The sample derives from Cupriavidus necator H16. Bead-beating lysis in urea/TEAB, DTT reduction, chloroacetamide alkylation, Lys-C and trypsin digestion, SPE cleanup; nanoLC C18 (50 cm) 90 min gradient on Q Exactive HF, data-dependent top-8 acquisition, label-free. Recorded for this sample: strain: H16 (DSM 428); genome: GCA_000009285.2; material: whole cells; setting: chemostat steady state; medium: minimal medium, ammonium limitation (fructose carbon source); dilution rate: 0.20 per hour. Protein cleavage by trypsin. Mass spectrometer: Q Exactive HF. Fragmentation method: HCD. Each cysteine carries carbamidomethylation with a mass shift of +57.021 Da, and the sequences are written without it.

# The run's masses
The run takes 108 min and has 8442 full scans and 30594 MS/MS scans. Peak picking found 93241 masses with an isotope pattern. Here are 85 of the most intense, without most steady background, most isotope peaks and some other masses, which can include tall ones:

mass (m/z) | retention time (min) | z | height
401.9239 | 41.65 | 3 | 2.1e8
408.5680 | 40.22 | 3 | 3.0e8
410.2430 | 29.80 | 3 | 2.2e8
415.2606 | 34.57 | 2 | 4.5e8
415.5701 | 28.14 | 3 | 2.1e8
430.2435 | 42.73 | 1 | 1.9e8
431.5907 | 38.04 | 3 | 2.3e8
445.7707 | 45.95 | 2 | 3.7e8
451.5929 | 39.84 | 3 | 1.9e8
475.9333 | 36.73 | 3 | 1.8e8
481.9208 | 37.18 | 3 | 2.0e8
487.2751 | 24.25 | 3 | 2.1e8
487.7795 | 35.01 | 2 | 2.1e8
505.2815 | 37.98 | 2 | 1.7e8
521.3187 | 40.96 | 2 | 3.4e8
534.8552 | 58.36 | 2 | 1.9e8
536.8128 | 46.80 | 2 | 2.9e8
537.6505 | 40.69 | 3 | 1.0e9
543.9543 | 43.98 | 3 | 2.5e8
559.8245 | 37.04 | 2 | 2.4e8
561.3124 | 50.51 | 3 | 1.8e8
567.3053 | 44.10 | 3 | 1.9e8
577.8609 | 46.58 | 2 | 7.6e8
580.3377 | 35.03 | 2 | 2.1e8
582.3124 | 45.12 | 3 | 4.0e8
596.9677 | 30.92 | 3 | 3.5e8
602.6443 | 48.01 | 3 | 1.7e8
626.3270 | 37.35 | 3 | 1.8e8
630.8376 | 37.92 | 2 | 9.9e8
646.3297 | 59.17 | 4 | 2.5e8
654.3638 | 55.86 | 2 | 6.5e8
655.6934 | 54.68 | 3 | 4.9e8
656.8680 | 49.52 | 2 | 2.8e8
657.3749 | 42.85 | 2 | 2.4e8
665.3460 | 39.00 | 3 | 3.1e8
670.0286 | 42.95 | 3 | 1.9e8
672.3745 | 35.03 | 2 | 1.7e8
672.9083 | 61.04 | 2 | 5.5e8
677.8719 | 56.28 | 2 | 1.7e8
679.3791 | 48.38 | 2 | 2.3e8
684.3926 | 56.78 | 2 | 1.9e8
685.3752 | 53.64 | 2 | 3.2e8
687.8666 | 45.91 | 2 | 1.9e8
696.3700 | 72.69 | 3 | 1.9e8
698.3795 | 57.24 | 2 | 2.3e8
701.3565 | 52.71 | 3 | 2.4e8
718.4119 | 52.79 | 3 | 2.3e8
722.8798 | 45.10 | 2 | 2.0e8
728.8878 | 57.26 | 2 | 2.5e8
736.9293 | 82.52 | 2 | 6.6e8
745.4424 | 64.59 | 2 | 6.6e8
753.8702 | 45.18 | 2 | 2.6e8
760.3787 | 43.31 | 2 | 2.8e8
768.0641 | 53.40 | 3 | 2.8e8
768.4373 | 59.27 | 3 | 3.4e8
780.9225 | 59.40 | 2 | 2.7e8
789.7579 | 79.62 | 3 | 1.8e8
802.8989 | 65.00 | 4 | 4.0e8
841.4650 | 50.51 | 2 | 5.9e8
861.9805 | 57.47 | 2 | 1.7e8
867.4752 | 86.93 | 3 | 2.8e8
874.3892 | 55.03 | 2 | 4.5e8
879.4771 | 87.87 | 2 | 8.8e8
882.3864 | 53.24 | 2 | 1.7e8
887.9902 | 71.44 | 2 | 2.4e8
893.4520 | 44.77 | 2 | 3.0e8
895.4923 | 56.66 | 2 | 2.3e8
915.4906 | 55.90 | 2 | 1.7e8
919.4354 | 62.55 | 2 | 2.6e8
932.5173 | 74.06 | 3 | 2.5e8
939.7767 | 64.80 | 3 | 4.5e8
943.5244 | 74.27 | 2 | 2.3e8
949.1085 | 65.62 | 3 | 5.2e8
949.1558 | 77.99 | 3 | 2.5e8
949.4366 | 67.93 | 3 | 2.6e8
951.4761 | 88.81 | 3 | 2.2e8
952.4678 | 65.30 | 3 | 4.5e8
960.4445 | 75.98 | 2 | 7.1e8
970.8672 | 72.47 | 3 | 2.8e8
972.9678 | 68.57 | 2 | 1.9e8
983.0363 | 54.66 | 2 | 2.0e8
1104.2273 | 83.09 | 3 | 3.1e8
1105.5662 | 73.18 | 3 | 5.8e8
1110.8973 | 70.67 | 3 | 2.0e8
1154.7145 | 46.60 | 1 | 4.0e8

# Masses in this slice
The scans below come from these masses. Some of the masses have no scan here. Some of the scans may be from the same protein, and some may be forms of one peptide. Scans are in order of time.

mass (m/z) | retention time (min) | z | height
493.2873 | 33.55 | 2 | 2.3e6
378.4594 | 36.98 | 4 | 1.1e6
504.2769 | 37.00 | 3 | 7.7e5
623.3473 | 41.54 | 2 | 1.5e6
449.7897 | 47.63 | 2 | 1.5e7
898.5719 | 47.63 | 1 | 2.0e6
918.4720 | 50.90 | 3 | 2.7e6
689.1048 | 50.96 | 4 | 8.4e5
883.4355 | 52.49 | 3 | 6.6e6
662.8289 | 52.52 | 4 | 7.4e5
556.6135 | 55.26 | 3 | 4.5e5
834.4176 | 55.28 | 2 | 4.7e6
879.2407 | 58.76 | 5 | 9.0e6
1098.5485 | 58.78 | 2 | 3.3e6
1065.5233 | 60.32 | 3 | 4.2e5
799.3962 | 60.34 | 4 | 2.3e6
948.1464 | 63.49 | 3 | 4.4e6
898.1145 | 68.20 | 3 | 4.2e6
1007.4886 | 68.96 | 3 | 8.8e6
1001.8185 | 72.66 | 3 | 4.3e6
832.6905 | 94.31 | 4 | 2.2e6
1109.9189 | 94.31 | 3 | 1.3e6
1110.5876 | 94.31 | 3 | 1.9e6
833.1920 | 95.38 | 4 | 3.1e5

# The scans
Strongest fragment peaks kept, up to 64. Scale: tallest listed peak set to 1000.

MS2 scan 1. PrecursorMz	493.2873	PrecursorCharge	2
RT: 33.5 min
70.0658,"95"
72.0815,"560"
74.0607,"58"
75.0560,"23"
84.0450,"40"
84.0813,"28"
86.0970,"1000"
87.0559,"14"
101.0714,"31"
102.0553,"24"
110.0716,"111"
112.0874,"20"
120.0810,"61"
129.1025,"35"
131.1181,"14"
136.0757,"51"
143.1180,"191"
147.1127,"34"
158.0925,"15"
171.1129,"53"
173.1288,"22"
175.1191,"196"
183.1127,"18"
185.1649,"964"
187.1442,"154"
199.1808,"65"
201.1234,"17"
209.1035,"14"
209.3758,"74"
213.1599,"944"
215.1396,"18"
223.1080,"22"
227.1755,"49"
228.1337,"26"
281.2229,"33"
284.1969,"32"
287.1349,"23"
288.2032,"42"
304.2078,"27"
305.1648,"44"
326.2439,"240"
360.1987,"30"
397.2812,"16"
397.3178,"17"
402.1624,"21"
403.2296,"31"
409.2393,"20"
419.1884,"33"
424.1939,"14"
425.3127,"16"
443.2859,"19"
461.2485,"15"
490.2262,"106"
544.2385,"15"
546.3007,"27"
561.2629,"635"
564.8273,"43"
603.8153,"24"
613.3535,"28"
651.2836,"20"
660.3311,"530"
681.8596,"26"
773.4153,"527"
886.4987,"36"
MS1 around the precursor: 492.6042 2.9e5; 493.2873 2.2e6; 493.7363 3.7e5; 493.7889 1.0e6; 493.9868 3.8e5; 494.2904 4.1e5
Peptide call: VLLVAADER - confident
Explained peaks:
  72.08 immonium V
  84.05 immonium E-18
  86.10 immonium L/I
  102.06 immonium E
  112.09 immonium R-17
  143.12 internal-VA-28
  158.09 y1-17
  171.11 internal-VA
  175.12 y1
  185.16 a2
  199.18 internal-LL-28
  213.16 b2
  227.18 internal-LL
  284.20 internal-LVA
  287.13 y2-17
  326.24 b3
  397.28 internal-LLVA
  397.32 a4
  402.16 y3-17
  419.19 y3
  425.31 b4
  490.23 y4
  544.24 y5-17
  561.26 y5
  660.33 y6
  773.42 y7
  886.50 y8

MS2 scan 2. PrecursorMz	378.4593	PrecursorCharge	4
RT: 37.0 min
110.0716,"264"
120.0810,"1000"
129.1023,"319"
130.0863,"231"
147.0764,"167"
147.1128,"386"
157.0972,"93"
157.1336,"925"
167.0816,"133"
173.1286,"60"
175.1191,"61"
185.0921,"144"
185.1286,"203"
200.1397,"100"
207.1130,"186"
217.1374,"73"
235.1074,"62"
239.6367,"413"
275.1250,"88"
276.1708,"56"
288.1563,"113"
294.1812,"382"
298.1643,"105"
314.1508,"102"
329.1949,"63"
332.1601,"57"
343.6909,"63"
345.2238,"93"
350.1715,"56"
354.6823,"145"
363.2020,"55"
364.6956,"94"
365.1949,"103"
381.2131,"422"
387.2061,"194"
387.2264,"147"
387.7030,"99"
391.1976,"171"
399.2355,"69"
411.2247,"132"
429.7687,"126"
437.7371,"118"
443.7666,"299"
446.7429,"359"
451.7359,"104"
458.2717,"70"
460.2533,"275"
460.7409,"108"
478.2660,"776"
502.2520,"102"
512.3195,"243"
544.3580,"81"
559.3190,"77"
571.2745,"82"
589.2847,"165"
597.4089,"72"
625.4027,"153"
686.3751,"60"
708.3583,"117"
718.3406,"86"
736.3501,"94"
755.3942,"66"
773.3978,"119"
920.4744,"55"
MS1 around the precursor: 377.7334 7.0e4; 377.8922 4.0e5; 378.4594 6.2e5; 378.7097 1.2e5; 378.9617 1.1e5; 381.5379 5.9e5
Peptide call: AINIHHSFLPSFK - confident
Explained peaks:
  110.07 immonium H
  120.08 immonium F
  129.10 y1-18
  130.09 y1-17
  147.11 y1
  157.10 internal-PS-28
  157.13 a2
  167.08 internal-PS-18
  185.09 internal-PS
  185.13 b2
  207.11 internal-SF-28
  235.11 internal-SF
  239.64 y4^2
  275.13 internal-HH
  276.17 y2-18
  294.18 y2
  314.15 internal-PSF-18
  332.16 internal-PSF
  343.69 b6^2
  363.20 y3-18
  365.19 internal-NIH
  381.21 y3
  387.21 b7^2
  451.74 b8-18^2
  460.25 y4-18
  460.74 b8^2
  478.27 y4
  502.25 internal-NIHH
  686.38 b6
  755.39 b7-18
  773.40 b7
  920.47 b8

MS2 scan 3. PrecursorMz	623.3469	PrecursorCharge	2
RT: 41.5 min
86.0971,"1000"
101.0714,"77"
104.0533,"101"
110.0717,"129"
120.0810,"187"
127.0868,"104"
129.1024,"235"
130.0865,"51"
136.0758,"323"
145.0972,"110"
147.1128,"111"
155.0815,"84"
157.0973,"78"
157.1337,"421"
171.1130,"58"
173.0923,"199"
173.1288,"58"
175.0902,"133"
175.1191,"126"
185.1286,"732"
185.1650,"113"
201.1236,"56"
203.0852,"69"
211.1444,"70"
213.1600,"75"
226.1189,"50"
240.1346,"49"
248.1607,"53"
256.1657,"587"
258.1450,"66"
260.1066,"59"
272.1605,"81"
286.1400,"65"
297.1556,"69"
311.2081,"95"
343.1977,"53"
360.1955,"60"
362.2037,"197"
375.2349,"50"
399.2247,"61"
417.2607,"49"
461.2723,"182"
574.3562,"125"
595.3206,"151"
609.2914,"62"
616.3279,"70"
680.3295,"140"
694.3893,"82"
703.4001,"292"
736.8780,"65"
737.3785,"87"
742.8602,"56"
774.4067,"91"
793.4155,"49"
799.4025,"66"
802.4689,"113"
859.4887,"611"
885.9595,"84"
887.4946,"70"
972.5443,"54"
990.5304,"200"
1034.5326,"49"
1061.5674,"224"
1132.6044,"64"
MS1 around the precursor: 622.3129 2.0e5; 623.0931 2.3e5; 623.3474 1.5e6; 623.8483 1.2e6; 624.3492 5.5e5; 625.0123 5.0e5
Peptide call: LAAMGVEIVNTK - confident
Explained peaks:
  86.10 immonium L/I
  104.05 immonium M
  129.10 y1-18
  130.09 y1-17
  147.11 y1
  157.10 internal-GV
  157.13 a2
  175.09 internal-AM-28
  185.13 b2
  185.17 internal-IV-28
  203.09 internal-AM
  213.16 internal-IV
  248.16 y2
  256.17 b3
  260.11 internal-AMG
  286.14 internal-GVE
  343.20 y6-18^2
  362.20 y3
  399.22 internal-GVEI
  461.27 y4
  574.36 y5
  703.40 y6
  802.47 y7
  859.49 y8
  990.53 y9
  1061.57 y10
  1132.60 y11

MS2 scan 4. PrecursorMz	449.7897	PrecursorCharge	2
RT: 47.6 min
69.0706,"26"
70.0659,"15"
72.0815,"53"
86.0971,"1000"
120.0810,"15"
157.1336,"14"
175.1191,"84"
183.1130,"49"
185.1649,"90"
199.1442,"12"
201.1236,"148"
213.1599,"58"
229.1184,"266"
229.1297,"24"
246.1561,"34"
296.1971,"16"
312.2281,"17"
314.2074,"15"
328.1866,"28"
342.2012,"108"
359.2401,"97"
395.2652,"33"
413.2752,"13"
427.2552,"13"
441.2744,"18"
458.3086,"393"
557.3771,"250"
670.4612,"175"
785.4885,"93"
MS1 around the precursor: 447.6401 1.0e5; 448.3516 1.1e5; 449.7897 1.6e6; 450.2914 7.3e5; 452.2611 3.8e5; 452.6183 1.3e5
Peptide call: IDLVVLAR - confident
Explained peaks:
  72.08 immonium V
  86.10 immonium L/I
  175.12 y1
  185.16 internal-LV-28
  199.14 internal-VV
  201.12 a2
  213.16 internal-LV
  229.12 b2
  229.13 y2-17
  246.16 y2
  312.23 internal-LVV
  314.21 a3
  328.19 internal-DLV
  342.20 b3
  359.24 y3
  413.28 a4
  427.26 internal-DLVV
  441.27 b4
  458.31 y4
  557.38 y5
  670.46 y6
  785.49 y7

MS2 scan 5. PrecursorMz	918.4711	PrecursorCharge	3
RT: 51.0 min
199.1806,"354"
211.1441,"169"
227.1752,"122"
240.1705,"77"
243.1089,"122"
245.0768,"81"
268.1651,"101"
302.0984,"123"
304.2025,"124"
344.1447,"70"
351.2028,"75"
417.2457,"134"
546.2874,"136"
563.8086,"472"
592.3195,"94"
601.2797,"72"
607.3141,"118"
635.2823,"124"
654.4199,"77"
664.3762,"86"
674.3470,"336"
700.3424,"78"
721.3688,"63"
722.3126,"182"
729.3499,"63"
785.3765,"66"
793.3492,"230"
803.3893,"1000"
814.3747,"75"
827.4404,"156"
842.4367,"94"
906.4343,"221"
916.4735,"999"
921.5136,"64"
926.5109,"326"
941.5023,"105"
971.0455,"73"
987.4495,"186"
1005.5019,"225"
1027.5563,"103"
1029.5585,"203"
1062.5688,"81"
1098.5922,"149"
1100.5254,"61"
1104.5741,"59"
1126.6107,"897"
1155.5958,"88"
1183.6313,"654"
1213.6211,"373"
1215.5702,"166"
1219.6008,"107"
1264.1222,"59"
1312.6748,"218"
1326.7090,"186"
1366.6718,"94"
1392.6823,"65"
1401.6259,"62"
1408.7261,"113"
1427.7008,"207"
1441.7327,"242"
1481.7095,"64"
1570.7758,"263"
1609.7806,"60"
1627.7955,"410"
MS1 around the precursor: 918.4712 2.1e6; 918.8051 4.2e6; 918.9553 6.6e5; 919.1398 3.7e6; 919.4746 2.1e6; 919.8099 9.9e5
Peptide call: LIGATAHYVTADLDEGPIIEQEIER - confident
Explained peaks:
  199.18 a2
  211.14 internal-PI
  227.18 b2
  245.08 internal-DE
  268.17 internal-GPI
  302.10 internal-DEG
  344.14 internal-DLD
  417.25 y3
  546.29 y4
  563.81 y9^2
  592.32 y10^2
  607.31 b12^2
  664.38 b7
  674.35 y5
  721.37 b14^2
  785.38 y6-18
  803.39 y6
  827.44 b8
  916.47 y7
  926.51 b9
  1027.56 b10
  1029.56 y8
  1098.59 b11
  1126.61 y9
  1183.63 y10
  1213.62 b12
  1264.12 y23^2
  1312.67 y11
  1326.71 b13
  1427.70 y12
  1441.73 b14
  1570.78 b15
  1609.78 b16-18
  1627.80 b16

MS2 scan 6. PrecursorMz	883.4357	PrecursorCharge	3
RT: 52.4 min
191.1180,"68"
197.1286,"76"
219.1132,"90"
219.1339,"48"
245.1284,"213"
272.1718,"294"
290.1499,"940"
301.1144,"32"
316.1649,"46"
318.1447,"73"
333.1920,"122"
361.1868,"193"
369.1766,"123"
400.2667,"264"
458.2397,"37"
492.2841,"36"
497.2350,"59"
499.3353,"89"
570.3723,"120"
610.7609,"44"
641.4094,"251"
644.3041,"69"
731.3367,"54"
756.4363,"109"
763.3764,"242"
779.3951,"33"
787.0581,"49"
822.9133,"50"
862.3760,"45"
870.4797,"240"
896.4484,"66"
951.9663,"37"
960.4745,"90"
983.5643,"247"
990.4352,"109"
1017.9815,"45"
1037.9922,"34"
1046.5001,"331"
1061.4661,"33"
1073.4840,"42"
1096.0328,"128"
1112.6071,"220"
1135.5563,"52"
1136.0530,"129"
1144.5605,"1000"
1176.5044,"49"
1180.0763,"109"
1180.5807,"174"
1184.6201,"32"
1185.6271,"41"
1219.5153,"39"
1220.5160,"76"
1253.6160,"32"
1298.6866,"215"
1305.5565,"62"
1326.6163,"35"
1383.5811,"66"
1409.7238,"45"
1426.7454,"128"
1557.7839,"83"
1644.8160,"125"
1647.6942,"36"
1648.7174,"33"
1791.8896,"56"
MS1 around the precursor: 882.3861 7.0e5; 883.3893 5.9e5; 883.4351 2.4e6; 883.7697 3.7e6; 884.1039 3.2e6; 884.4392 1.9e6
Peptide call: AAFAPVGDQFSMQWELNDAAVKPR - confident
Explained peaks:
  191.12 internal-AF-28
  197.13 internal-PV
  219.11 internal-AF
  272.17 y2
  290.15 b3
  301.11 internal-GDQ
  316.16 internal-FAP
  333.19 a4
  361.19 b4
  369.18 internal-PVGD
  400.27 y3
  458.24 b5
  492.28 y9^2
  497.24 internal-PVGDQ
  499.34 y4
  570.37 y5
  641.41 y6
  644.30 internal-PVGDQF
  756.44 y7
  779.40 y13^2
  787.06 y21^3
  822.91 y14^2
  870.48 y8
  896.45 y15^2
  951.97 y16-17^2
  960.47 y16^2
  983.56 y9
  1017.98 y17^2
  1037.99 y18-17^2
  1046.50 y18^2
  1096.03 y19^2
  1112.61 y10
  1135.56 y20-18^2
  1136.05 y20-17^2
  1144.56 y20^2
  1180.08 y21^2
  1180.58 y21^2 13C
  1253.62 y22^2
  1298.69 y11
  1409.72 y12-17
  1426.75 y12
  1557.78 y13
  1644.82 y14
  1648.72 b15-17
  1791.89 y15

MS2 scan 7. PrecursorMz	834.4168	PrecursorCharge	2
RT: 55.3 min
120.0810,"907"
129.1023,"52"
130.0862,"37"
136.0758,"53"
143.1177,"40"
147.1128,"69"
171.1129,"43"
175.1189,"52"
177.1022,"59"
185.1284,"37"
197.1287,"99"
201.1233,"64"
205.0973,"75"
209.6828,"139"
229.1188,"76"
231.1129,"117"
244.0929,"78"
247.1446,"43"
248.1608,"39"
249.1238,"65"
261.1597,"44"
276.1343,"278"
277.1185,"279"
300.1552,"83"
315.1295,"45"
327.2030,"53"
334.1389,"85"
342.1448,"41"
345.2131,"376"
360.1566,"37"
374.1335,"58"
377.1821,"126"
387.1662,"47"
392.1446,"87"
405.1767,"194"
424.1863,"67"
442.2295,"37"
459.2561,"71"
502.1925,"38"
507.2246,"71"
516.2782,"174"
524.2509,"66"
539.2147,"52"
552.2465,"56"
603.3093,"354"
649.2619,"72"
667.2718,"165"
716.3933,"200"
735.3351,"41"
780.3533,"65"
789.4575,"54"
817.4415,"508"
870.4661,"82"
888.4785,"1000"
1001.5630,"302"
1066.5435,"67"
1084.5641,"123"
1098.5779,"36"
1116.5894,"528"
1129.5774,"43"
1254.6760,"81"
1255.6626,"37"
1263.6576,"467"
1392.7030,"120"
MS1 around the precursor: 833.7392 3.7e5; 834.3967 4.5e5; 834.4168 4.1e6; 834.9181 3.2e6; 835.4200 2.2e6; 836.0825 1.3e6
Peptide call: AGFEFDIATLSGNPTK - confident
Explained peaks:
  120.08 immonium F
  129.10 y1-18
  130.09 y1-17
  147.11 y1
  177.10 internal-GF-28
  185.13 internal-IA
  201.12 internal-LS
  205.10 internal-GF
  229.12 internal-DI
  248.16 y2
  249.12 internal-FE-28
  276.13 b3
  277.12 internal-FE
  300.16 internal-DIA
  327.20 y3-18
  334.14 internal-GFE
  345.21 y3
  374.13 internal-EFD-18
  377.18 a4
  387.17 b4-18
  392.14 internal-EFD
  405.18 b4
  424.19 internal-FEF
  442.23 y4-17
  459.26 y4
  516.28 y5
  524.25 a5
  539.21 internal-FEFD
  552.25 b5
  603.31 y6
  649.26 b6-18
  667.27 b6
  716.39 y7
  780.35 b7
  817.44 y8
  870.47 y9-18
  888.48 y9
  1001.56 y10
  1098.58 y11-18
  1116.59 y11
  1263.66 y12
  1392.70 y13

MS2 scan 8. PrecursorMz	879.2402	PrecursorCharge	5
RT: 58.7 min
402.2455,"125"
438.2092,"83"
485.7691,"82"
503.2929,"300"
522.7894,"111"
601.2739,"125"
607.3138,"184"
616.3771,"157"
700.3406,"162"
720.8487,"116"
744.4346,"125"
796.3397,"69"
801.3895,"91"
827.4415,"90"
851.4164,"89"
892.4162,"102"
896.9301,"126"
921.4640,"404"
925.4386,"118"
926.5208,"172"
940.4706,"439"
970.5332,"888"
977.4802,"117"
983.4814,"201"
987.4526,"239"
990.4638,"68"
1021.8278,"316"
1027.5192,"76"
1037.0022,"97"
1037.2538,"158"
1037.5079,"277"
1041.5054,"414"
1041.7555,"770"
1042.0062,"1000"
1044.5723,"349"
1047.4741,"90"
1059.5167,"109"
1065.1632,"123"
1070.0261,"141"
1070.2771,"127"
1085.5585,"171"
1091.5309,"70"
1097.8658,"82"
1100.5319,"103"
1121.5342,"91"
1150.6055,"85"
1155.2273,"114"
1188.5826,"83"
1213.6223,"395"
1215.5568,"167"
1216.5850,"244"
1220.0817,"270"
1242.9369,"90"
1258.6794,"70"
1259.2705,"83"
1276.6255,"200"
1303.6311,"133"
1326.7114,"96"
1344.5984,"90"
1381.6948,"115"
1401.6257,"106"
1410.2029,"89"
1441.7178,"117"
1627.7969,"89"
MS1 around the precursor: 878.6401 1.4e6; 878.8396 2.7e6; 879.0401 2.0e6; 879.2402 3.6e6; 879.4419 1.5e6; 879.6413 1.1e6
Peptide call: LIGATAHYVTADLDEGPIIEQEIERVDHSMDPEQLTAVGR at M+3 - confident
Explained peaks:
  402.25 y4
  485.77 y9^2
  503.29 y5
  607.31 b12^2
  616.38 y6
  720.85 y13^2
  744.43 y7
  827.44 b8
  851.42 y22^3
  921.46 y24^3
  940.47 y25^3
  970.53 y9
  983.48 y26^3
  1021.83 y27^3
  1059.52 y28^3
  1085.56 y10
  1091.53 y19^2
  1097.87 y29^3
  1121.53 y30^3
  1155.23 y31^3
  1213.62 b12
  1220.08 y21^2
  1276.63 y22^2
  1303.63 y12
  1326.71 b13
  1381.69 y24^2
  1410.20 y25^2
  1627.80 b16

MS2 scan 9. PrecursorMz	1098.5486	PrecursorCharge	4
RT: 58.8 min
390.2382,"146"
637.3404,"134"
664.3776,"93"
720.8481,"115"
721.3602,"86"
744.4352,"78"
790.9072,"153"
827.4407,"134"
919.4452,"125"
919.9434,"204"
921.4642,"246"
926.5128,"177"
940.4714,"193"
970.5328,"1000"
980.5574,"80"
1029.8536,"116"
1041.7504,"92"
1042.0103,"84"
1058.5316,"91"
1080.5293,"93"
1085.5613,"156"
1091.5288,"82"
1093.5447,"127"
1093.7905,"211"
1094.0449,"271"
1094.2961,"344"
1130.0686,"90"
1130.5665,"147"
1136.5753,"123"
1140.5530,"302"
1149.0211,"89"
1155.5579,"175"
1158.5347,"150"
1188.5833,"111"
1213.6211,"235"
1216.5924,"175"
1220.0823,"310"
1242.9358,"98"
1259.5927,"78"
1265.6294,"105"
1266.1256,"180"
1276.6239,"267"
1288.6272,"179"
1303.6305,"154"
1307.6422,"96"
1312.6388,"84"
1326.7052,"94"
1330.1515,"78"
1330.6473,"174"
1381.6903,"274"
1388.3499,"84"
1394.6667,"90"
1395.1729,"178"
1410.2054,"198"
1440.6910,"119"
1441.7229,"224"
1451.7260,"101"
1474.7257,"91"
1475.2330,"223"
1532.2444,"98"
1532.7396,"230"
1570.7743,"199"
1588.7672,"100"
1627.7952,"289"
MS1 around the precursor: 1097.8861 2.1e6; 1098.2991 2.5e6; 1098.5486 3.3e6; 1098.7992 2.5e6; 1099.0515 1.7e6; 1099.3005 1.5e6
Peptide call: LIGATAHYVTADLDEGPIIEQEIERVDHSMDPEQLTAVGR at M+2 - fairly confident
Explained peaks:
  664.38 b7
  720.85 y13^2
  744.44 y7
  827.44 b8
  921.46 y24^3
  926.51 b9
  940.47 y25^3
  970.53 y9
  1058.53 b29^3
  1085.56 y10
  1091.53 y19^2
  1093.54 prec-18^4
  1093.79 prec-17^4
  1094.04 prec-17^4 13C
  1094.30 prec-17^4 13C2
  1140.55 b31^3
  1155.56 y20^2
  1213.62 b12
  1216.59 y11
  1220.08 y21^2
  1276.62 y22^2
  1303.63 y12
  1326.71 b13
  1381.69 y24^2
  1388.35 y38^3
  1410.21 y25^2
  1440.69 y13
  1441.72 b14
  1474.73 y26^2
  1475.23 b27^2
  1532.24 y27^2
  1532.74 y27^2 13C
  1570.77 b15
  1588.77 y28^2
  1627.80 b16

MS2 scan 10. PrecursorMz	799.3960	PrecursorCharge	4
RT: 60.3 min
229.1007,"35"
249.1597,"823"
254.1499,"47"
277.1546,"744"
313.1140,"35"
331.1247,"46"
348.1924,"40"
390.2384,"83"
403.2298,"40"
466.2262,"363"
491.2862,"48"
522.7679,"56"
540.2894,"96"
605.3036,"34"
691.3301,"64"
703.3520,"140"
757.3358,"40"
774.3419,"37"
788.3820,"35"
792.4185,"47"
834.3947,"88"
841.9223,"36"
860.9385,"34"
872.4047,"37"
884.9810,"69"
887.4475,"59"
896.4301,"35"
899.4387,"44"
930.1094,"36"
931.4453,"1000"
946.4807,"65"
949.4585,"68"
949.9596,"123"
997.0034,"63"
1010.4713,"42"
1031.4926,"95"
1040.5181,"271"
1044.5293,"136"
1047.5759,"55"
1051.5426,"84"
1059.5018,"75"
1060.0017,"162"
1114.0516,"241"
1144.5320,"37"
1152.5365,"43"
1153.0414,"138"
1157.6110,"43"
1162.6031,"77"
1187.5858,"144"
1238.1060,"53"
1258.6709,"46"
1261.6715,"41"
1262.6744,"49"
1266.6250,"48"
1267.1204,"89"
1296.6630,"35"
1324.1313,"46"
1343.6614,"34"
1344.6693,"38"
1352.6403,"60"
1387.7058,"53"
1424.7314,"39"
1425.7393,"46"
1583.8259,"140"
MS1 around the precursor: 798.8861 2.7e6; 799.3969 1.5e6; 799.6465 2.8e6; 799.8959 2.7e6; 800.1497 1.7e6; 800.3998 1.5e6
Peptide call: YLLTGN[Deamidated]GTFFSTGNHPVETLLPMYHLDR - fairly confident
Explained peaks:
  229.10 internal-PM
  249.16 a2
  277.15 b2
  331.12 internal-TGN[Deamidated]G
  390.24 b3
  403.23 y3
  466.23 y7^2
  491.29 b4
  522.77 y8^2
  540.29 y4
  703.35 y5
  757.34 internal-PMYHLD
  792.42 y13^2
  834.39 y6
  860.94 y14^2
  931.45 y7
  946.48 y16^2
  997.00 y17^2
  1010.47 b19-18^2
  1040.52 y18^2
  1044.53 y8
  1114.05 y19^2
  1157.61 y9
  1187.59 y20^2
  1238.11 y21^2
  1258.67 y10
  1266.63 y22^2
  1267.12 y22^2 13C
  1324.13 y23^2
  1352.64 y24^2
  1387.71 y11
  1583.83 y13

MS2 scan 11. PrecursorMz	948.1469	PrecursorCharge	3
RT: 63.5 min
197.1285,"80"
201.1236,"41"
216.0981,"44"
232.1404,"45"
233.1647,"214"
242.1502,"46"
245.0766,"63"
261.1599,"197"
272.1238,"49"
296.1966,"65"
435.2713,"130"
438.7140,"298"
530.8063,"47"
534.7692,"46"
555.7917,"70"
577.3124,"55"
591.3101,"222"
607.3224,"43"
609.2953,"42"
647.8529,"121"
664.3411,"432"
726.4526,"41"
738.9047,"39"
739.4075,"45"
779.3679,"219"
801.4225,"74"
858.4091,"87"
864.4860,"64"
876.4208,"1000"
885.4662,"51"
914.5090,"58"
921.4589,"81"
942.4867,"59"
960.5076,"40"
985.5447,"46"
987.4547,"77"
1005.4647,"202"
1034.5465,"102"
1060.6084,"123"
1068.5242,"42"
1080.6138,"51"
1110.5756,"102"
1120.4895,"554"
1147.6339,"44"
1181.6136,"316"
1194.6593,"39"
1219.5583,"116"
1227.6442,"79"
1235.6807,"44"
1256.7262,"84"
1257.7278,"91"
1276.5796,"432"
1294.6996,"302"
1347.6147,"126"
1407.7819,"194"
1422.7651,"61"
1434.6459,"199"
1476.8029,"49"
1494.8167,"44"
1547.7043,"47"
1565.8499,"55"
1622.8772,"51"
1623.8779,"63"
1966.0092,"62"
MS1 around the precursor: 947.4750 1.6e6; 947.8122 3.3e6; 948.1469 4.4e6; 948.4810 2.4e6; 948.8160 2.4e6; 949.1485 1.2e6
Peptide call: FIITLCHGPAALLSAGVDEPN[Deamidated]GGDLFR at M+1 - fairly confident
Explained peaks:
  201.12 internal-LS
  216.10 internal-SAG
  233.16 a2
  245.08 internal-DE
  261.16 b2
  272.12 internal-GVD
  435.27 y3
  438.71 y8^2
  555.79 b10^2
  591.31 b11^2
  607.32 y5
  647.85 b12^2
  664.34 y6
  738.90 b14-18^2
  739.41 b14-18^2 13C
  779.37 y7
  858.41 y8-18
  876.42 y8
  885.47 b7
  942.49 b8
  987.45 y9-18
  1005.46 y9
  1110.58 b10
  1120.49 y10
  1181.61 b11
  1219.56 y11
  1276.58 y12
  1294.70 b12
  1347.61 y13
  1407.78 b13
  1434.65 y14
  1476.80 b14-18
  1494.82 b14
  1565.85 b15
  1622.88 b16
  1623.88 b16 13C
  1966.01 b19

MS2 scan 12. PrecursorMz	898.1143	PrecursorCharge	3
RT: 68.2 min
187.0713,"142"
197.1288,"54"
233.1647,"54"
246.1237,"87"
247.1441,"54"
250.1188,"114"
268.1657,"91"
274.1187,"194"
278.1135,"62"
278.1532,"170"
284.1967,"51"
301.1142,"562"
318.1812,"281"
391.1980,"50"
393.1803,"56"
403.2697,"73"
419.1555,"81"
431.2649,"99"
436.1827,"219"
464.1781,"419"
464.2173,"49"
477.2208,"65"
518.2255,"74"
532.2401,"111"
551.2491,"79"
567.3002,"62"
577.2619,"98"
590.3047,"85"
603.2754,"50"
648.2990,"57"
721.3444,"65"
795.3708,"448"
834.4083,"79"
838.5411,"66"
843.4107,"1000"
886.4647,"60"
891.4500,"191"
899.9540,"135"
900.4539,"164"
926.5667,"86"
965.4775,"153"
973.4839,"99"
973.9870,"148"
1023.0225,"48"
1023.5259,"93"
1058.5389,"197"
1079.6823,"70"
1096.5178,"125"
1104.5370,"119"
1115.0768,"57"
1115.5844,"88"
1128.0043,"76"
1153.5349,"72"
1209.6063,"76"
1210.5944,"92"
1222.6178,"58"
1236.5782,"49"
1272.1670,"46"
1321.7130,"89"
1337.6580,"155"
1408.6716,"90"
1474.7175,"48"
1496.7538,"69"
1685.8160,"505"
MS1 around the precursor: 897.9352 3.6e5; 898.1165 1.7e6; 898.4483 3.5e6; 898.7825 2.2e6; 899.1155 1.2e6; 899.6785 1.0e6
Peptide call: DANYIAVFIPGGHGALMGLPFSADMK - confident
Explained peaks:
  187.07 b2
  247.14 internal-VF
  250.12 internal-NY-28
  268.17 internal-IPG
  278.11 internal-NY
  278.15 y2
  284.20 internal-IAV
  301.11 b3
  318.18 internal-AVF
  391.20 internal-NYI
  393.18 y3
  431.26 internal-IAVF
  436.18 a4
  464.18 b4
  464.22 y4
  477.22 internal-PGGHGA
  518.23 internal-PFSAD
  551.25 y5
  577.26 b5
  648.30 b6
  795.37 y7
  834.41 y17-18^2
  843.41 y17^2
  899.95 y18^2
  900.45 y18^2 13C
  965.48 y9
  973.48 y19^2
  973.99 y19^2 13C
  1023.02 y20^2
  1023.53 y20^2 13C
  1058.54 y21^2
  1096.52 y10
  1209.61 y11
  1337.66 y13
  1474.72 y14
  1685.82 y17

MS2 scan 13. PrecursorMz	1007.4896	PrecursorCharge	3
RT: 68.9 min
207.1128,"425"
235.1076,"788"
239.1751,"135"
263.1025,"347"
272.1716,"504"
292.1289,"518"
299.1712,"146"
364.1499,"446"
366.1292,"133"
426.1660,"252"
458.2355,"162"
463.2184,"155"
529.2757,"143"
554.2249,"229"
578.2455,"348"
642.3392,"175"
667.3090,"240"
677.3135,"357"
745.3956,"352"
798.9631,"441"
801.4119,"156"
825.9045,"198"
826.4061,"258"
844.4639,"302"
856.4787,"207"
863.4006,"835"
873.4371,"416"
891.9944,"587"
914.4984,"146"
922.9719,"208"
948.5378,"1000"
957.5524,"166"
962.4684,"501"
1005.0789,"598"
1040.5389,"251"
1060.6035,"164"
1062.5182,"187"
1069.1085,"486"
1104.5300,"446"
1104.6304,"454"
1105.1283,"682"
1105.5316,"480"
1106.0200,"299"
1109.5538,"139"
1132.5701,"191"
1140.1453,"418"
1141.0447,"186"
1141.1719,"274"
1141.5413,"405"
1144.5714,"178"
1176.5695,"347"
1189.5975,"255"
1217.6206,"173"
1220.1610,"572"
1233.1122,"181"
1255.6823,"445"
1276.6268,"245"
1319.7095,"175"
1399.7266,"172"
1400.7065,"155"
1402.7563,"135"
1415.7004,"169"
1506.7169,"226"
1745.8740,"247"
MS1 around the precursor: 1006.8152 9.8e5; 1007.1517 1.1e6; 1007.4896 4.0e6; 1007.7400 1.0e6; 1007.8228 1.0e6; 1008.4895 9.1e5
Peptide call: DFYQLAASYDVPFFHLPLM[Oxidation]NASAEQK at M+2 - fairly confident
Explained peaks:
  235.11 a2
  263.10 b2
  366.13 internal-SYD
  426.17 b3
  554.22 b4
  642.34 internal-PFFHL
  667.31 b5
  873.44 y15^2
  922.97 y16^2
  1040.54 y10-64
  1104.53 y10
  1105.53 y19^2
  1141.04 y20^2
  1141.54 y20^2 13C
  1144.57 y21-64^2
  1176.57 y21^2
  1217.62 y11
  1233.11 y22^2
  1745.87 y15

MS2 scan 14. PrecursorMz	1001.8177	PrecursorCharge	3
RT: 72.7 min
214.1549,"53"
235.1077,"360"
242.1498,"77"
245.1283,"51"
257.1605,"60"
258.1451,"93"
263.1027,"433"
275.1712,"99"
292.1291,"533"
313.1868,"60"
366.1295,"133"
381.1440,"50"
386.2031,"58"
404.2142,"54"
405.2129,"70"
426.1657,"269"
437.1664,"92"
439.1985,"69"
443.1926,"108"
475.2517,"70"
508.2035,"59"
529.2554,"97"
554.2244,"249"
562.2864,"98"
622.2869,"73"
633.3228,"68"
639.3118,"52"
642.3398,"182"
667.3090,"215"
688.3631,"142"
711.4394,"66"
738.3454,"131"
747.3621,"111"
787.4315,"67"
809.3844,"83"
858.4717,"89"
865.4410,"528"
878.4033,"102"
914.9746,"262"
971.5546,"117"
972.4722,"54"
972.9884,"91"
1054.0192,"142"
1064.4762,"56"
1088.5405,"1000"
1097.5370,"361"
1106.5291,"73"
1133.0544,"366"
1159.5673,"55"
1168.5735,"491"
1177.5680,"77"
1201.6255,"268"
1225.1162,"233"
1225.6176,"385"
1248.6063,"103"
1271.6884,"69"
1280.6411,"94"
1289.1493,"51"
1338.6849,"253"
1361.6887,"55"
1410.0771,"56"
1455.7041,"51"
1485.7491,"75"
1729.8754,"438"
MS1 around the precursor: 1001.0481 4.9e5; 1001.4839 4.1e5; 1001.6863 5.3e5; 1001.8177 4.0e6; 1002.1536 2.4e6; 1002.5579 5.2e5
Peptide call: DFYQLAASYDVPFFHLPLMNASAEQK at M+1 - confident
Explained peaks:
  214.15 internal-QL-28
  235.11 a2
  242.15 internal-QL
  245.13 internal-PF
  257.16 y2-18
  258.15 y2-17
  263.10 b2
  275.17 y2
  292.13 internal-YQ
  313.19 internal-QLA
  366.13 internal-SYD
  386.20 y3-18
  404.21 y3
  405.21 internal-YQL
  426.17 b3
  437.17 internal-ASYD
  439.20 internal-FYQ
  475.25 y4
  529.26 internal-PFFH
  554.22 b4
  562.29 y5
  633.32 y6
  639.31 a5
  642.34 internal-PFFHL
  667.31 b5
  738.35 b6
  747.36 y7
  809.38 b7
  865.44 y15^2
  878.40 y8
  914.97 y16^2
  1054.02 y18^2
  1088.54 y10
  1097.54 y19^2
  1133.05 y20^2
  1159.57 y21-18^2
  1168.57 y21^2
  1201.63 y11
  1225.12 y22^2
  1225.62 y22^2 13C
  1280.64 y23-17^2
  1289.15 y23^2
  1338.68 y12
  1485.75 y13
  1729.88 y15

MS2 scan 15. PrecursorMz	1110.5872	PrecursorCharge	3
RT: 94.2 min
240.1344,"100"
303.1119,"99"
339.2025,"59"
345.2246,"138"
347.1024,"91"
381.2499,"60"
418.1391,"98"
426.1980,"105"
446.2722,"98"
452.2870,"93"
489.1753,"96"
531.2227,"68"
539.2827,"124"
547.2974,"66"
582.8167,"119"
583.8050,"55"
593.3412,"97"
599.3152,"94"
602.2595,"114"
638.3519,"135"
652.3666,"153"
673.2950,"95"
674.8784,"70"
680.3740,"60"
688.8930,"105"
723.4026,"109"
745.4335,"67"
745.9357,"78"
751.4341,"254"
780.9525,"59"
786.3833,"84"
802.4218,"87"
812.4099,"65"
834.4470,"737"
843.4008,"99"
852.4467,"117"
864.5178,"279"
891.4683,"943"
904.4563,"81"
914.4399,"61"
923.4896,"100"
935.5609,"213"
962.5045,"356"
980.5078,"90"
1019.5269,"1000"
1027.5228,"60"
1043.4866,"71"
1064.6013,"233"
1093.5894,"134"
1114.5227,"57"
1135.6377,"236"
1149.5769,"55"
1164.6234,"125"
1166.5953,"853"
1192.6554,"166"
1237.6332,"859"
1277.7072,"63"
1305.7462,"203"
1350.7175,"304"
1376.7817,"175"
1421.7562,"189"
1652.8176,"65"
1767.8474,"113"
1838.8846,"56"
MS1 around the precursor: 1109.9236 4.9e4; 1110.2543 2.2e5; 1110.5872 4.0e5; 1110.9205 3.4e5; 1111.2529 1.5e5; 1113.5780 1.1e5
Peptide call: VLPAAGELLAEAGIALADCAAIAFGAGPGSFTGLR at M+2 - confident
Explained peaks:
  240.13 internal-PAA
  303.11 internal-CAA
  345.22 y3
  347.10 internal-ADC
  381.25 b4
  418.14 internal-ADCA
  426.20 internal-PAAGE
  446.27 y4
  452.29 b5
  539.28 internal-PAAGEL
  583.81 y12^2
  593.34 y5
  638.35 b7
  680.37 y6
  751.43 b8
  834.45 y8
  864.52 b9
  891.47 y9
  935.56 b10
  962.50 y10
  1019.53 y11
  1064.60 b11
  1135.64 b12
  1149.58 y12-17
  1166.60 y12
  1192.66 b13
  1237.63 y13
  1305.75 b14
  1350.72 y14
  1376.78 b15
  1421.76 y15
  1652.82 y17
  1767.85 y18
  1838.88 y19

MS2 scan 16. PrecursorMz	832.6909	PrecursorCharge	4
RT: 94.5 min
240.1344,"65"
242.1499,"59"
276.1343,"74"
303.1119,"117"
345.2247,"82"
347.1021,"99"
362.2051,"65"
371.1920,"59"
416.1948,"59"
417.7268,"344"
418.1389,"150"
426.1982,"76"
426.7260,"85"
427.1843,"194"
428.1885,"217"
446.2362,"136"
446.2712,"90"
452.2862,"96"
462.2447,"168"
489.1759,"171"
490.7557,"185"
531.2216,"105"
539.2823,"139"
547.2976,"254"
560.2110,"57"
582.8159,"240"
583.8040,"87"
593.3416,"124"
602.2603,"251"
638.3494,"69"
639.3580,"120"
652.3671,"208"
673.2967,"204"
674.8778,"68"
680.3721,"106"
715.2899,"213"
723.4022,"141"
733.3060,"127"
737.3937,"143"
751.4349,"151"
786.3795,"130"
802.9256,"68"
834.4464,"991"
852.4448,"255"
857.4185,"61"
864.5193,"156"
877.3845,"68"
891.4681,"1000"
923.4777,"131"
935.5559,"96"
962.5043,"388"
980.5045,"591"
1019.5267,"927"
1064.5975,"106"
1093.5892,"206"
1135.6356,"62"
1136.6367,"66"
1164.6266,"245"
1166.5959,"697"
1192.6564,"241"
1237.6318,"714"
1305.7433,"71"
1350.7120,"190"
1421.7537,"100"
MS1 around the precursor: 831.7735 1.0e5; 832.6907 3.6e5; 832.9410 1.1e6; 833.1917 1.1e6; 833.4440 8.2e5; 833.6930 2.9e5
Peptide call: VLPAAGELLAEAGIALADCAAIAFGAGPGSFTGLR - confident
Explained peaks:
  240.13 internal-PAA
  242.15 internal-AGI
  276.13 internal-AFG
  303.11 internal-CAA
  345.22 y3
  347.10 internal-ADC
  371.19 internal-AGEL
  416.19 internal-CAAI
  417.73 y8^2
  418.14 internal-ADCA
  426.20 internal-PAAGE
  446.24 y9^2
  446.27 y4
  452.29 b5
  539.28 internal-PAAGEL
  583.80 y12^2
  593.34 y5
  638.35 b7
  680.37 y6
  737.39 y7
  751.43 b8
  834.45 y8
  864.52 b9
  891.47 y9
  935.56 b10
  962.50 y10
  1019.53 y11
  1064.60 b11
  1135.64 b12
  1136.64 b12 13C
  1166.60 y12
  1192.66 b13
  1237.63 y13
  1305.74 b14
  1350.71 y14
  1421.75 y15

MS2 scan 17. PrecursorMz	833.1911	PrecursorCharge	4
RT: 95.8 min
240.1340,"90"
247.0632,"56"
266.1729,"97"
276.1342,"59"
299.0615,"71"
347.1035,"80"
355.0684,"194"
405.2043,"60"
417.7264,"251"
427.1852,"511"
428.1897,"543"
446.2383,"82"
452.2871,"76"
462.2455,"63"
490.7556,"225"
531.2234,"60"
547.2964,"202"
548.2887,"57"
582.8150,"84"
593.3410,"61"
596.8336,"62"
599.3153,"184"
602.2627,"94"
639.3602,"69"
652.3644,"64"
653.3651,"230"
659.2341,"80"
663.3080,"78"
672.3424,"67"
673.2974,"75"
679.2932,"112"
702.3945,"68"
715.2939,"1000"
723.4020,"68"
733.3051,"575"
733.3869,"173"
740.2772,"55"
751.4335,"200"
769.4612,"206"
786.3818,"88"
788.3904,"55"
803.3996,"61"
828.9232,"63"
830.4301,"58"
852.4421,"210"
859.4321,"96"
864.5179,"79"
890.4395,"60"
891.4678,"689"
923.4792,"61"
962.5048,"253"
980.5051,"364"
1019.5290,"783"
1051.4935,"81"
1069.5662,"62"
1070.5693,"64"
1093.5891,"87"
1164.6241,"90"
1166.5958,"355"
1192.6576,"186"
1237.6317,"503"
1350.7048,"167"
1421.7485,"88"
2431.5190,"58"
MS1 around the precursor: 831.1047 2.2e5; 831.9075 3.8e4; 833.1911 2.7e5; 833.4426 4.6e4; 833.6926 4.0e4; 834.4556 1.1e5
Peptide call: VLPAAGELLAEAGIALADCAAIAFGAGPGSFTGLR at M+2 - fairly confident
Explained peaks:
  240.13 internal-PAA
  276.13 internal-AFG
  347.10 internal-ADC
  417.73 y8^2
  446.24 y9^2
  452.29 b5
  593.34 y5
  751.43 b8
  864.52 b9
  891.47 y9
  962.50 y10
  1019.53 y11
  1166.60 y12
  1192.66 b13
  1237.63 y13
  1350.70 y14
  1421.75 y15

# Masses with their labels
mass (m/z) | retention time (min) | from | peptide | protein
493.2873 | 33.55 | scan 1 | VLLVAADER | hchA
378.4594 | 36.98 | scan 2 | AINIHHSFLPSFK | purU
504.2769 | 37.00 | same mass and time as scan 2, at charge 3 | AINIHHSFLPSFK | purU
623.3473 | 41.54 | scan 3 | LAAMGVEIVNTK | hchA
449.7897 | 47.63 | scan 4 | IDLVVLAR | purU
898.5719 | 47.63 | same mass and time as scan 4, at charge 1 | IDLVVLAR | purU
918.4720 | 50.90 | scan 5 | LIGATAHYVTADLDEGPIIEQEIER | purU
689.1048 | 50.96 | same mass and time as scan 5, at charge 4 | LIGATAHYVTADLDEGPIIEQEIER | purU
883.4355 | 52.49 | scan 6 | AAFAPVGDQFSMQWELNDAAVKPR | purU
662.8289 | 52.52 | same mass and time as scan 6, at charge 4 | AAFAPVGDQFSMQWELNDAAVKPR | purU
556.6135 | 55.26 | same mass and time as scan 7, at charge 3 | AGFEFDIATLSGNPTK | hchA
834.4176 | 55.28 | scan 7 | AGFEFDIATLSGNPTK | hchA
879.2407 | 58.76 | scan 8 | LIGATAHYVTADLDEGPIIEQEIERVDHSMDPEQLTAVGR at M+3 | purU
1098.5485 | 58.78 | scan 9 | LIGATAHYVTADLDEGPIIEQEIERVDHSMDPEQLTAVGR at M+2 | purU
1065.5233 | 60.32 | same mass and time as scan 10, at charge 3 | YLLTGN[Deamidated]GTFFSTGNHPVETLLPMYHLDR | hchA
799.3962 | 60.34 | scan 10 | YLLTGN[Deamidated]GTFFSTGNHPVETLLPMYHLDR | hchA
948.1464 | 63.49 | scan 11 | FIITLCHGPAALLSAGVDEPN[Deamidated]GGDLFR at M+1 | hchA
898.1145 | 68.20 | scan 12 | DANYIAVFIPGGHGALMGLPFSADMK | hchA
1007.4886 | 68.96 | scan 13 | DFYQLAASYDVPFFHLPLM[Oxidation]NASAEQK at M+2 | purU
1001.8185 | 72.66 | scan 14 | DFYQLAASYDVPFFHLPLMNASAEQK at M+1 | purU
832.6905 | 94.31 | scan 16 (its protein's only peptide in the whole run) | VLPAAGELLAEAGIALADCAAIAFGAGPGSFTGLR | O-Sialoglycoprotein endopeptidase (Q0K9V4) (rests on one peptide)
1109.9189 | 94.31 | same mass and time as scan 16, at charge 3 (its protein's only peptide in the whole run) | VLPAAGELLAEAGIALADCAAIAFGAGPGSFTGLR | O-Sialoglycoprotein endopeptidase (Q0K9V4) (rests on one peptide)
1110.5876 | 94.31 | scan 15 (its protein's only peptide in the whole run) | VLPAAGELLAEAGIALADCAAIAFGAGPGSFTGLR at M+2 | O-Sialoglycoprotein endopeptidase (Q0K9V4) (rests on one peptide)
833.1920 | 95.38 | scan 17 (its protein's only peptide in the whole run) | VLPAAGELLAEAGIALADCAAIAFGAGPGSFTGLR at M+2 | O-Sialoglycoprotein endopeptidase (Q0K9V4) (rests on one peptide)

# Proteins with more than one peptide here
- Scans 1, 3, 7, 10, 11 and 12: 6 peptides of Protein deglycase HchA (hchA, Q0K1I7). These scans cover residues 53-105, 145-170, 182-208 and 241-252 of its 293 residues.
- Scans 2, 4, 5, 6, 8, 9, 13 and 14: 6 peptides of Formyltetrahydrofolate deformylase (purU, Q0K8S8). These scans cover residues 67-90, 127-152, 168-175, 192-204 and 219-258 of its 288 residues.